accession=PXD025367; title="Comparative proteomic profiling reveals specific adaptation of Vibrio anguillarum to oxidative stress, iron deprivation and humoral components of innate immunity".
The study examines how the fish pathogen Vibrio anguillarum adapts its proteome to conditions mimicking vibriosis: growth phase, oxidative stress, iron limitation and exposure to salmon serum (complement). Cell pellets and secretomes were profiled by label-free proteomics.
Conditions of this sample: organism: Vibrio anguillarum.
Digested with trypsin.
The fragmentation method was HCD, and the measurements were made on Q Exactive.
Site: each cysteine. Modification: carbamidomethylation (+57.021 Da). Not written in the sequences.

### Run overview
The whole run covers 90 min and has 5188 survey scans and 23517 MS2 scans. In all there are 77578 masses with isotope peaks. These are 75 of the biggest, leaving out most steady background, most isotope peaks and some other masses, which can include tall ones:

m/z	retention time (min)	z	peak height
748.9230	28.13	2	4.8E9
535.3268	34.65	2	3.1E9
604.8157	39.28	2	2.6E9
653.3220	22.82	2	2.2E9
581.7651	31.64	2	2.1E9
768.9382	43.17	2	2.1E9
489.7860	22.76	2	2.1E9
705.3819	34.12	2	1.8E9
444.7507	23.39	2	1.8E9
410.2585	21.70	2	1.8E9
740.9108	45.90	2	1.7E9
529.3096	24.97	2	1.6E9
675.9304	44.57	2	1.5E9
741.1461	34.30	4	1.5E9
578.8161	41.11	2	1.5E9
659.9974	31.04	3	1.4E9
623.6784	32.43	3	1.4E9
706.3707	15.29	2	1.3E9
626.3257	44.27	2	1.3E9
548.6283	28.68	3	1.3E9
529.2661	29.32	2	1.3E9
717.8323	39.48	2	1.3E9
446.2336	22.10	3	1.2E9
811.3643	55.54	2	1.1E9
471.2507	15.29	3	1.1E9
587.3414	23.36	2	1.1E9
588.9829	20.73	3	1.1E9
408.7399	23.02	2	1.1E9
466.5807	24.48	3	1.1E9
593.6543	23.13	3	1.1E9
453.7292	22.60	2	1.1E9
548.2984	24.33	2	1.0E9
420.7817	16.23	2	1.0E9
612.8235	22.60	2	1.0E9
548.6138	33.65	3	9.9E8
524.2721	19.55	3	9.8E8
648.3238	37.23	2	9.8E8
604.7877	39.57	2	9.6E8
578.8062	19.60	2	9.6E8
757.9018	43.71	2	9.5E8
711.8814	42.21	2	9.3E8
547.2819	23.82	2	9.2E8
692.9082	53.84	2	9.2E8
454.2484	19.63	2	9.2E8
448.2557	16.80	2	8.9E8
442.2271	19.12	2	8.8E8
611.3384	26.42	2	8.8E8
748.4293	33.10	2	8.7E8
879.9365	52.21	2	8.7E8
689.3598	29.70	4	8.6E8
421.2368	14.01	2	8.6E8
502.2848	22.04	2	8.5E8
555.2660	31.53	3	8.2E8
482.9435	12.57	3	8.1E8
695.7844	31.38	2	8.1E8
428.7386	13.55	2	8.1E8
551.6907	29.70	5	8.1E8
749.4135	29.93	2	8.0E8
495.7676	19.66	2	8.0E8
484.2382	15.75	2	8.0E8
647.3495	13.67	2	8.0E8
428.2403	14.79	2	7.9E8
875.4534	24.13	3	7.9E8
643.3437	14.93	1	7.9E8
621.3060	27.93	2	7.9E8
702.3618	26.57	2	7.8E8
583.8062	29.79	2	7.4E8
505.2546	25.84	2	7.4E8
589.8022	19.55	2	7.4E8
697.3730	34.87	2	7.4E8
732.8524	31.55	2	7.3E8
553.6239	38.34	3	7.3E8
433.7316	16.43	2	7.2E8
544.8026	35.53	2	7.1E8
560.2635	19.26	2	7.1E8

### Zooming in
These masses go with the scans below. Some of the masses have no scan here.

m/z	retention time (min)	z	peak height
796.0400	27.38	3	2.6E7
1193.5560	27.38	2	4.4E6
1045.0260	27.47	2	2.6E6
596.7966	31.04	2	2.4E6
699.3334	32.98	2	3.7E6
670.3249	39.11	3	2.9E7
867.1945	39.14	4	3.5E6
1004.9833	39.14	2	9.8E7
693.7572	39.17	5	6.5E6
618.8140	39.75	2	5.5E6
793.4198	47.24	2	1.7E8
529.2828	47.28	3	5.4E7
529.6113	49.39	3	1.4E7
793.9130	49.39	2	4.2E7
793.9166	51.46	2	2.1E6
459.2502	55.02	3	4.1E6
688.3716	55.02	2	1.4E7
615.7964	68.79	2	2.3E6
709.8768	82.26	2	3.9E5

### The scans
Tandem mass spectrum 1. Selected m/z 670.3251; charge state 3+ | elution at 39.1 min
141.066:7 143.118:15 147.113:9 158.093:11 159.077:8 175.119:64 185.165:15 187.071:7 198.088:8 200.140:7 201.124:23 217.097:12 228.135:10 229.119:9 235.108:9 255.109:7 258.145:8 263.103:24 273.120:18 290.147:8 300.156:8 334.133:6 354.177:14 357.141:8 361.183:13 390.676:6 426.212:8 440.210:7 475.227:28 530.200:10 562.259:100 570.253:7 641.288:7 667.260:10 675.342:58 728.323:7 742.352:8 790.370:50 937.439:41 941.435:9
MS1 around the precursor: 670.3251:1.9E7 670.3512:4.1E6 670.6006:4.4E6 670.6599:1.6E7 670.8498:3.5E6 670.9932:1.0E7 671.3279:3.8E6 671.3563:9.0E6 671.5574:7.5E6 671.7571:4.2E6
Peaks accounted for: 175.12 = y1+, 290.15 = y2+, 361.18 = y3+, 475.23 = y4+, 562.26 = y5+, 675.34 = y6+, 790.37 = y7+, 937.44 = y8+, 159.08 = b2+, 273.12 = b4+, 158.09 = y1-NH3+, 141.07 = b2-H2O+, 198.09 = b3-H2O+, 255.11 = b4-H2O+, 354.18 = b5-H2O+, 570.25 = b7-H2O+, 641.29 = b8-H2O+, 728.32 = b9-H2O+, 941.44 = b12-H2O+, 187.07 = internal-AD, 201.12 = internal-IS, 228.14 = internal-GGI, 229.12 = internal-DI, 235.11 = internal-FD-CO, 258.15 = internal-ASV, 263.10 = internal-FD
Potential peptides: {"GTGGVDTASVGGIFDISNADR": 0.99}

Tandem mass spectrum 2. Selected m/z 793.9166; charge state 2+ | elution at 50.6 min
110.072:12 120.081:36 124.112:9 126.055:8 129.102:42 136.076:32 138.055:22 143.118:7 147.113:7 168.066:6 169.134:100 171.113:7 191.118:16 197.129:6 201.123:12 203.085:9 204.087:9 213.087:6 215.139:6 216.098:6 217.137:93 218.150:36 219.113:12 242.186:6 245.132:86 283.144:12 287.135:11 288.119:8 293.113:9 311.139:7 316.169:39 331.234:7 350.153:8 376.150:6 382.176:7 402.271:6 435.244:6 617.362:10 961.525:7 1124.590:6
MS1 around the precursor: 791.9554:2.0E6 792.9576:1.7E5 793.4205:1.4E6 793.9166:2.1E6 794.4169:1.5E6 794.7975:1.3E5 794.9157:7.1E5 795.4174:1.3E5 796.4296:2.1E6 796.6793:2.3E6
Peaks accounted for: 218.15 = y2+, 331.23 = y3+, 402.27 = y4+, 617.36 = y6+, 245.13 = b2+, 316.17 = b3+, 201.12 = y2-NH3+, 217.14 = a2+, 191.12 = internal-AF-CO, 197.13 = internal-TI-H2O, 203.09 = internal-MA, 215.14 = internal-TI, 216.10 = internal-SQ, 219.11 = internal-AF, 242.19 = internal-IK, 283.14 = internal-FY-CO, 287.14 = internal-SQA, 293.11 = internal-YE, 311.14 = internal-FY, 350.15 = internal-MAF, 382.18 = internal-AFY, 120.08 = immonium F, 136.08 = immonium Y
Potential peptides: {"LMAFYETISQAIKA as its M+1 isotope": 0.30, "LMAFYETISQ(deam)AIKA": 0.30}

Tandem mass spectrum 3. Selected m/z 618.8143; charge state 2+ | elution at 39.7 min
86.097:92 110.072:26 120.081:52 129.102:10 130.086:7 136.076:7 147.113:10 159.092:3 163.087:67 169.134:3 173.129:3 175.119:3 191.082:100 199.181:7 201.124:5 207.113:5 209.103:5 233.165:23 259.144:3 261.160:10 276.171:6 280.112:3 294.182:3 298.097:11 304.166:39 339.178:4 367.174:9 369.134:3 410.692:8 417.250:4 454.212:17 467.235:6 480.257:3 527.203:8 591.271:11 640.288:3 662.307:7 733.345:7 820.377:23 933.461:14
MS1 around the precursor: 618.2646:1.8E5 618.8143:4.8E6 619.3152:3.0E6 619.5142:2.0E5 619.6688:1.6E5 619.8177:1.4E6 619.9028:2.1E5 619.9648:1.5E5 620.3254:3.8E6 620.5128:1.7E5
Peaks accounted for: 147.11 = y1+, 294.18 = y2+, 454.21 = y3+, 591.27 = y4+, 662.31 = y5+, 733.35 = y6+, 367.17 = y6++, 820.38 = y7+, 410.69 = y7++, 933.46 = y8+, 467.24 = y8++, 191.08 = b1+, 304.17 = b2+, 417.25 = b3+, 129.10 = y1-H2O+, 130.09 = y1-NH3+, 163.09 = a1+, 276.17 = a2+, 173.13 = internal-LS-CO, 201.12 = internal-LS, 209.10 = internal-AH, 298.10 = internal-HC, 369.13 = internal-AHC, 86.10 = immonium L/I, 110.07 = immonium H, 120.08 = immonium F
Potential peptides: {"(carb)-FILSAAHCFK": 0.90}

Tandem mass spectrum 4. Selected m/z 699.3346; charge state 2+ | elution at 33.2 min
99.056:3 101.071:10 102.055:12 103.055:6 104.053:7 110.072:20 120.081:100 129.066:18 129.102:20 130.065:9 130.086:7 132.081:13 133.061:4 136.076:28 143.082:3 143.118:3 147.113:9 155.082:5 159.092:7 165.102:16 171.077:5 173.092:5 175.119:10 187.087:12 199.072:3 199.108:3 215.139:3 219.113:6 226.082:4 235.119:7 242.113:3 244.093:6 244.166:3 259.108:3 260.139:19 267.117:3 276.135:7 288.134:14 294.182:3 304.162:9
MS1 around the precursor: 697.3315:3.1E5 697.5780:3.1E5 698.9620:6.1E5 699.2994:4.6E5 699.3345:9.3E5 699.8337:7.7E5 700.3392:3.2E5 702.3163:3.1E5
Peaks accounted for: 147.11 = y1+, 294.18 = y2+, 288.13 = b2+, 129.10 = y1-H2O+, 130.09 = y1-NH3+, 260.14 = a2+, 102.06 = immonium E, 120.08 = immonium F, 159.09 = immonium W
Potential peptides: {"TWAADTIESEFK": 0.30}

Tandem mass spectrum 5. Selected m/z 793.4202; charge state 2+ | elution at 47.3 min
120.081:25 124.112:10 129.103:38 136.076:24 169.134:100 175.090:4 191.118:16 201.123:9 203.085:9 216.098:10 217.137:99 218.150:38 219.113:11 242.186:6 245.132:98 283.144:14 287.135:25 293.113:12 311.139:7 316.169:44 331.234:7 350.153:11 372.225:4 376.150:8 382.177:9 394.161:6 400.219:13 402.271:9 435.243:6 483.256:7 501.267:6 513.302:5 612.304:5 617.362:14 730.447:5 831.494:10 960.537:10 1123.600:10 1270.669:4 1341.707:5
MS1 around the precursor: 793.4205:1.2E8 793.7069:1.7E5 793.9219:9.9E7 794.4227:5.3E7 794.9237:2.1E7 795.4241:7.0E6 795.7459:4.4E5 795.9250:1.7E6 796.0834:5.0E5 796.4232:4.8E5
Peaks accounted for: 218.15 = y2+, 331.23 = y3+, 402.27 = y4+, 617.36 = y6+, 730.45 = y7+, 831.49 = y8+, 960.54 = y9+, 1123.60 = y10+, 1270.67 = y11+, 1341.71 = y12+, 245.13 = b2+, 316.17 = b3+, 201.12 = y2-NH3+, 513.30 = y5-NH3+, 217.14 = a2+, 175.09 = internal-MA-CO, 191.12 = internal-AF-CO, 203.09 = internal-MA, 216.10 = internal-SQ, 219.11 = internal-AF, 242.19 = internal-IK, 283.14 = internal-FY-CO, 287.14 = internal-SQA, 293.11 = internal-YE, 311.14 = internal-FY, 350.15 = internal-MAF, 376.15 = internal-YET-H2O, 382.18 = internal-AFY, 394.16 = internal-YET, 400.22 = internal-ISQA, 120.08 = immonium F, 136.08 = immonium Y
Potential peptides: {"LMAFYETISQAIKA": 0.99}

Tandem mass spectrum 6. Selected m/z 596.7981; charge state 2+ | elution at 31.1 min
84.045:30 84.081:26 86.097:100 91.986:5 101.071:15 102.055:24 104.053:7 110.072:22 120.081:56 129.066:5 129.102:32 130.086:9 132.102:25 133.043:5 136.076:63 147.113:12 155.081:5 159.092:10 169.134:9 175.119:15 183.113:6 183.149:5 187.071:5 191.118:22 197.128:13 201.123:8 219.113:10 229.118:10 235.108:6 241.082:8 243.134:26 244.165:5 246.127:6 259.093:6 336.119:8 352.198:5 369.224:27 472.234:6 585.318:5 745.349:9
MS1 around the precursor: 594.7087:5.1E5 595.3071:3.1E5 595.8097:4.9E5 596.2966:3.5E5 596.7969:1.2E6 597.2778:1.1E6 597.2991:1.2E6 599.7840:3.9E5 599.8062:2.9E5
Peaks accounted for: 132.10 = y1+, 243.13 = y2-H2O+, 101.07 = a1+, 84.05 = immonium E-H2O, 86.10 = immonium L/I, 102.06 = immonium E, 120.08 = immonium F
Potential peptides: {"QAFTQQVEEL": 0.35}

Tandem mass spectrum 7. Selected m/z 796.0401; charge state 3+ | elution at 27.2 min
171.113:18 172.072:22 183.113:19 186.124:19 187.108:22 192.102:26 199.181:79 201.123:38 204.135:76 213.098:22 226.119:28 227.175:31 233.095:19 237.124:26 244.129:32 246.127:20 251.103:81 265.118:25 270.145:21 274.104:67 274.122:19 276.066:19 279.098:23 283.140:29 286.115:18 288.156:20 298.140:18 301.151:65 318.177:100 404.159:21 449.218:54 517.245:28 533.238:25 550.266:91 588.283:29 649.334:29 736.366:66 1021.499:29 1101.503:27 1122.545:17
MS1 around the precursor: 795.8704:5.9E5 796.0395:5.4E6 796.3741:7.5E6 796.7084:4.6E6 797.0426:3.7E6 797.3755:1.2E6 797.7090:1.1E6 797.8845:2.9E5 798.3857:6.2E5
Peaks accounted for: 204.14 = y2+, 318.18 = y3+, 449.22 = y4+, 550.27 = y5+, 649.33 = y6+, 736.37 = y7+, 1021.50 = y10+, 1122.55 = y11+, 244.13 = b2+, 404.16 = b3+, 517.25 = b4+, 588.28 = b5+, 1101.50 = b10+, 186.12 = y2-H2O+, 187.11 = y2-NH3+, 301.15 = y3-NH3+, 533.24 = y5-NH3+, 226.12 = b2-H2O+, 171.11 = internal-GL, 172.07 = internal-NG, 183.11 = internal-LS-H2O, 201.12 = internal-LS, 233.10 = internal-TM, 237.12 = internal-YT-CO, 246.13 = internal-CL-CO, 251.10 = internal-DY-CO, 265.12 = internal-YT, 270.15 = internal-SVT-H2O, 274.10 = internal-TGD, 274.12 = internal-CL, 276.07 = internal-DC, 279.10 = internal-DY, 286.12 = internal-NNG, 288.16 = internal-SVT
Potential peptides: {"KDCLANNGLDYTGDLSVTMNGK": 0.99}

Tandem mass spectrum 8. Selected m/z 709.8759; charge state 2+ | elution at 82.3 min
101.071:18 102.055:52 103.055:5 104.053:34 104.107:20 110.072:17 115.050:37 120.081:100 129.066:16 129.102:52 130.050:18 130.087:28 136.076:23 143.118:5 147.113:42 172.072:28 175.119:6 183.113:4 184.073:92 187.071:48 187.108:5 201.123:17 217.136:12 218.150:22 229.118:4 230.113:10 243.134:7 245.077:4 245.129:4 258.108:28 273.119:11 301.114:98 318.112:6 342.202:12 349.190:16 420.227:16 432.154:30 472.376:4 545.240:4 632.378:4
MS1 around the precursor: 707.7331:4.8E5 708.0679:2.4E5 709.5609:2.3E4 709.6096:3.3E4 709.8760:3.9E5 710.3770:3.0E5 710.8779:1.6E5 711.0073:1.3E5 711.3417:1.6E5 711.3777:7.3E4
Peaks accounted for: 147.11 = y1+, 218.15 = y2+, 349.19 = y3+, 420.23 = y4+, 632.38 = y6+, 115.05 = b1+, 172.07 = b2+, 301.11 = b3+, 432.15 = b4+, 545.24 = b5+, 129.10 = y1-H2O+, 130.09 = y1-NH3+, 201.12 = y2-NH3+, 273.12 = a3+, 187.07 = internal-GE, 229.12 = internal-EV, 243.13 = internal-LE, 318.11 = internal-GEM, 342.20 = internal-LEV, 102.06 = immonium E, 104.05 = immonium M
Potential peptides: {"(carb)-AGEMLLEVLAMAK": 0.85}

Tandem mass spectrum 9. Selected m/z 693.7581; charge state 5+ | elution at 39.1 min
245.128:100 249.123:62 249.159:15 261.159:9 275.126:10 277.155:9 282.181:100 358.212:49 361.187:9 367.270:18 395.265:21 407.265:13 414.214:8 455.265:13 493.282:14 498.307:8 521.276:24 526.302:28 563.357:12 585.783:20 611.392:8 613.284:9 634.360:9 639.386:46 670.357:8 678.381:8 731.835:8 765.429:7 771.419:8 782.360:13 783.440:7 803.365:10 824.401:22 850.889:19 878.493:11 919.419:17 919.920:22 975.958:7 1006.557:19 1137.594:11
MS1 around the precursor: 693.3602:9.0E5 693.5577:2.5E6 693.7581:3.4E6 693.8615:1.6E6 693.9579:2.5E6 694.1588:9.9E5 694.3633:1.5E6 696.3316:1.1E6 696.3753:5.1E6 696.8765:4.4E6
Peaks accounted for: 803.37 = y6+, 585.78 = y9++, 731.84 = y11++, 782.36 = y12++, 850.89 = y13++, 919.42 = y14++, 613.28 = y14+++, 975.96 = y15++, 824.40 = y19+++, 670.36 = b7+, 783.44 = b8+, 634.36 = b17+++, 765.43 = b8-H2O+, 919.92 = y14++ iso1
Potential peptides: {"GSPFPLALPLPFLYIHHTYEPNRPCHSFR as its M+1 isotope": 0.90}

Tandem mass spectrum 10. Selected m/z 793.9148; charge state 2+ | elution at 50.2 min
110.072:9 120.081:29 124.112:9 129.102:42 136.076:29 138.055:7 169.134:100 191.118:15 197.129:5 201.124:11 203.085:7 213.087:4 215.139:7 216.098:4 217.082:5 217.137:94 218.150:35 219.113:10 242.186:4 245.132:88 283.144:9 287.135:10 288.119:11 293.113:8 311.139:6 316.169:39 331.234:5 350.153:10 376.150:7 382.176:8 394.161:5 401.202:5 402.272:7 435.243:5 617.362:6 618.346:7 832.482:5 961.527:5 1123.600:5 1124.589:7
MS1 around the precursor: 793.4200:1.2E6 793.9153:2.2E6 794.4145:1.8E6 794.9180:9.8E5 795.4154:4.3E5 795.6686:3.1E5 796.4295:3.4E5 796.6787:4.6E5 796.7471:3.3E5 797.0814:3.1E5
Compared with scan 5, the neutral mass is about 0.99 Da heavier. Recurring here: that scan's b2+, b3+, y2+, y3+ and y4+. Moved by the same mass: that scan's y6+ to 618.35, y8+ to 832.48, y9+ to 961.53, y10+ to 1124.59.
Peaks accounted for: 218.15 = y2+, 331.23 = y3+, 402.27 = y4+, 618.35 = y6+, 832.48 = y8+, 961.53 = y9+, 1124.59 = y10+, 245.13 = b2+, 316.17 = b3+, 201.12 = y2-NH3+, 217.14 = a2+, 191.12 = internal-AF-CO, 197.13 = internal-TI-H2O, 203.09 = internal-MA, 215.14 = internal-TI, 217.08 = internal-SQ(deam), 219.11 = internal-AF, 242.19 = internal-IK, 283.14 = internal-FY-CO, 288.12 = internal-SQ(deam)A, 293.11 = internal-YE, 311.14 = internal-FY, 350.15 = internal-MAF, 376.15 = internal-YET-H2O, 382.18 = internal-AFY, 394.16 = internal-YET, 401.20 = internal-ISQ(deam)A, 120.08 = immonium F, 136.08 = immonium Y
Potential peptides: {"LMAFYETISQ(deam)AIKA": 0.95}

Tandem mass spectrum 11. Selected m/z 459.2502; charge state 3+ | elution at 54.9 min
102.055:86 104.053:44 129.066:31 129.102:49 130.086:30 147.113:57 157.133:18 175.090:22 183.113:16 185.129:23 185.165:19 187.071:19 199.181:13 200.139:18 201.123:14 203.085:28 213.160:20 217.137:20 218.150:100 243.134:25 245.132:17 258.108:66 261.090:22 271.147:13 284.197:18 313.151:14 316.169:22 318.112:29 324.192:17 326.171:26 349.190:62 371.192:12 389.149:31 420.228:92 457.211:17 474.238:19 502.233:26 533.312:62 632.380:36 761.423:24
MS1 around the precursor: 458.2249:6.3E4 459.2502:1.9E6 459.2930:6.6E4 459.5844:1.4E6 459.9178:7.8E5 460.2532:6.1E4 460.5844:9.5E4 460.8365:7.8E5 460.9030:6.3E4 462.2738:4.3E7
Relative to scan 8, the neutral mass is about 43.01 Da lighter. The peaks in common include that scan's y1+, y2+, y3+, y4+ and y6+. Shifted by that mass: scan 8's b2+ to 129.07, b3+ to 258.11, b4+ to 389.15, b5+ to 502.23.
Peaks accounted for: 147.11 = y1+, 218.15 = y2+, 349.19 = y3+, 420.23 = y4+, 533.31 = y5+, 632.38 = y6+, 761.42 = y7+, 129.07 = b2+, 258.11 = b3+, 389.15 = b4+, 502.23 = b5+, 129.10 = y1-H2O+, 130.09 = y1-NH3+, 200.14 = y2-H2O+, 201.12 = y2-NH3+, 474.24 = a5+, 157.13 = internal-LA-CO, 175.09 = internal-AM-CO, 185.13 = internal-LA, 185.17 = internal-VL-CO, 187.07 = internal-GE, 203.09 = internal-AM, 213.16 = internal-VL, 217.14 = internal-ML-CO, 243.13 = internal-LE, 245.13 = internal-ML, 261.09 = internal-EM, 284.20 = internal-VLA, 316.17 = internal-LAM, 318.11 = internal-GEM, 102.06 = immonium E, 104.05 = immonium M
Potential peptides: {"AGEMLLEVLAMAK": 0.99}

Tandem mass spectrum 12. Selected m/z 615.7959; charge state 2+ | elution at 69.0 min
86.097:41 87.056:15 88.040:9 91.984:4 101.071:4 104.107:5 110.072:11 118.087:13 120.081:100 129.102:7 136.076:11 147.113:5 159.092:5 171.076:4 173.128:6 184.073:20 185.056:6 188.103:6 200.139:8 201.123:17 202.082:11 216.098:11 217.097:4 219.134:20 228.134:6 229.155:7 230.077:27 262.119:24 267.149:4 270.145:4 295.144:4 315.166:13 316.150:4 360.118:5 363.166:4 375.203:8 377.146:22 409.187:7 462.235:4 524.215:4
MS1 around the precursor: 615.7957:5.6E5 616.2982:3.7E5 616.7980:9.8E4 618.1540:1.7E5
Peaks accounted for: 118.09 = y1+, 219.13 = y2+, 230.08 = b2+, 377.15 = b3+, 524.22 = b4+, 201.12 = y2-H2O+, 315.17 = y3-H2O+, 316.15 = y3-NH3+, 462.24 = y4-H2O+, 360.12 = b3-NH3+, 87.06 = a1+, 202.08 = a2+, 188.10 = internal-NT-CO, 200.14 = internal-NI-CO, 216.10 = internal-NT, 228.13 = internal-NI, 262.12 = internal-FN, 267.15 = internal-FF-CO, 295.14 = internal-FF, 363.17 = internal-FNT, 375.20 = internal-FNI, 409.19 = internal-FFN, 86.10 = immonium L/I, 88.04 = immonium D, 120.08 = immonium F
Potential peptides: {"NDFFNIFNTV": 0.99}

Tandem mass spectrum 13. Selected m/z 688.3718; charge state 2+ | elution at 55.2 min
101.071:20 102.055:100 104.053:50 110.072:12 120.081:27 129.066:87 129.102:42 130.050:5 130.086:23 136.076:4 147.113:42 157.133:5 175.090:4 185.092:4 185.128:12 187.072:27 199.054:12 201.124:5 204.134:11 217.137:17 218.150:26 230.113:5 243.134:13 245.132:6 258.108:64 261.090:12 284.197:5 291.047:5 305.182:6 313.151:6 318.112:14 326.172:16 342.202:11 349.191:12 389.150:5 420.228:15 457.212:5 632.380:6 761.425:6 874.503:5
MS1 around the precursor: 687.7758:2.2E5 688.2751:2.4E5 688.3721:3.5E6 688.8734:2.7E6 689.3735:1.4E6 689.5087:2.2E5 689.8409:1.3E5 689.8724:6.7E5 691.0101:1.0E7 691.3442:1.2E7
Same neutral mass as scan 11, at another charge and at about the same time. Recurring here: that scan's b3+, b4+, y1+, y2+, y3+, y4+, y6+ and y7+.
Peaks accounted for: 147.11 = y1+, 218.15 = y2+, 349.19 = y3+, 420.23 = y4+, 632.38 = y6+, 761.43 = y7+, 874.50 = y8+, 129.07 = b2+, 258.11 = b3+, 389.15 = b4+, 129.10 = y1-H2O+, 130.09 = y1-NH3+, 201.12 = y2-NH3+, 101.07 = a2+, 230.11 = a3+, 157.13 = internal-LA-CO, 185.13 = internal-LA, 187.07 = internal-GE, 217.14 = internal-ML-CO, 243.13 = internal-LE, 245.13 = internal-ML, 261.09 = internal-EM, 284.20 = internal-VLA, 318.11 = internal-GEM, 342.20 = internal-LEV, 102.06 = immonium E, 104.05 = immonium M
Potential peptides: {"AGEMLLEVLAMAK": 0.99}

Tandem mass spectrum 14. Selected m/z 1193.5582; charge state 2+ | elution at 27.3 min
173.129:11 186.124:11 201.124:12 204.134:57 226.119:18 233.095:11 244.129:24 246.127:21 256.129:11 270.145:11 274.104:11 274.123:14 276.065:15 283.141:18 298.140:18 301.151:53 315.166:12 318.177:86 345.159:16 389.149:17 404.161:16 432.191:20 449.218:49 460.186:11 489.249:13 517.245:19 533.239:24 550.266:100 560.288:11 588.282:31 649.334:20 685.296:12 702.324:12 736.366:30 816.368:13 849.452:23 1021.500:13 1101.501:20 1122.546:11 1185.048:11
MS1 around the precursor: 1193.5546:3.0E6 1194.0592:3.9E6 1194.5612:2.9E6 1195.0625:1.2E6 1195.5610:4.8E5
Same neutral mass as scan 7, at another charge and at about the same time. The peaks in common include scan 7's y2+, y3+, y4+, y5+, y6+, y7+, y10+ and y11+.
Peaks accounted for: 204.13 = y2+, 318.18 = y3+, 449.22 = y4+, 550.27 = y5+, 649.33 = y6+, 736.37 = y7+, 849.45 = y8+, 1021.50 = y10+, 1122.55 = y11+, 244.13 = b2+, 404.16 = b3+, 517.25 = b4+, 588.28 = b5+, 702.32 = b6+, 816.37 = b7+, 1101.50 = b10+, 186.12 = y2-H2O+, 301.15 = y3-NH3+, 432.19 = y4-NH3+, 533.24 = y5-NH3+, 226.12 = b2-H2O+, 685.30 = b6-NH3+, 489.25 = a4+, 560.29 = a5+, 1185.05 = precursor-NH3++, 173.13 = internal-LS-CO, 201.12 = internal-LS, 233.10 = internal-TM, 246.13 = internal-CL-CO, 274.10 = internal-TGD, 274.12 = internal-CL, 276.07 = internal-DC, 345.16 = internal-CLA, 389.15 = internal-DCL, 460.19 = internal-DCLA
Potential peptides: {"KDCLANNGLDYTGDLSVTMNGK": 0.99}

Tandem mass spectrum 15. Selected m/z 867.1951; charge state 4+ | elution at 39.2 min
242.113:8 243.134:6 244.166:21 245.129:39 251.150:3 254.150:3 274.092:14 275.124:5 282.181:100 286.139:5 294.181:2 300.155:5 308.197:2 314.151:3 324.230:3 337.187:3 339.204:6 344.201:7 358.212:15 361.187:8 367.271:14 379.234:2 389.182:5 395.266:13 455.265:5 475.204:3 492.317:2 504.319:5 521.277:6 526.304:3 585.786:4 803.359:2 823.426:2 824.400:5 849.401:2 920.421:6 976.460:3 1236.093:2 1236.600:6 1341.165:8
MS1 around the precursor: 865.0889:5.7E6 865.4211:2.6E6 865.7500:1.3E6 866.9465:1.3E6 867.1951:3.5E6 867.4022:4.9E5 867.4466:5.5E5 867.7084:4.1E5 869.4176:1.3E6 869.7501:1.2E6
Peaks accounted for: 803.36 = y6+, 585.79 = y9++, 1236.09 = y19++, 824.40 = y19+++, 1341.17 = y21++, 242.11 = b3+, 389.18 = b4+, 361.19 = a4+, 1236.60 = y19++ iso1
Potential peptides: {"GSPFPLALPLPFLYIHHTYEPNRPCHSFR as its M+2 isotope": 0.60}

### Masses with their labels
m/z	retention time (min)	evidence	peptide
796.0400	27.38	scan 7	KDCLANNGLDYTGDLSVTMNGK
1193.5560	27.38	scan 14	KDCLANNGLDYTGDLSVTMNGK
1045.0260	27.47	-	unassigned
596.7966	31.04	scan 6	QAFTQQVEEL (only a guess)
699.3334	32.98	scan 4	TWAADTIESEFK (only a guess)
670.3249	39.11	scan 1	GTGGVDTASVGGIFDISNADR
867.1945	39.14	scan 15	GSPFPLALPLPFLYIHHTYEPNRPCHSFR as its M+2 isotope (uncertain)
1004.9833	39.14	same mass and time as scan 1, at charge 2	GTGGVDTASVGGIFDISNADR
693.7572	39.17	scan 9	GSPFPLALPLPFLYIHHTYEPNRPCHSFR as its M+1 isotope
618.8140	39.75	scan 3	(carb)-FILSAAHCFK
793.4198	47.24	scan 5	LMAFYETISQAIKA
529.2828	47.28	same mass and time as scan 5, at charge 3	LMAFYETISQAIKA
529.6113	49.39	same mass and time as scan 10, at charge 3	LMAFYETISQ(deam)AIKA
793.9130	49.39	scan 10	LMAFYETISQ(deam)AIKA
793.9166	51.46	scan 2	LMAFYETISQAIKA as its M+1 isotope (only a guess)
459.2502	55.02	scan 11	AGEMLLEVLAMAK
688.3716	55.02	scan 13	AGEMLLEVLAMAK
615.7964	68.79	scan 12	NDFFNIFNTV
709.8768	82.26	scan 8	(carb)-AGEMLLEVLAMAK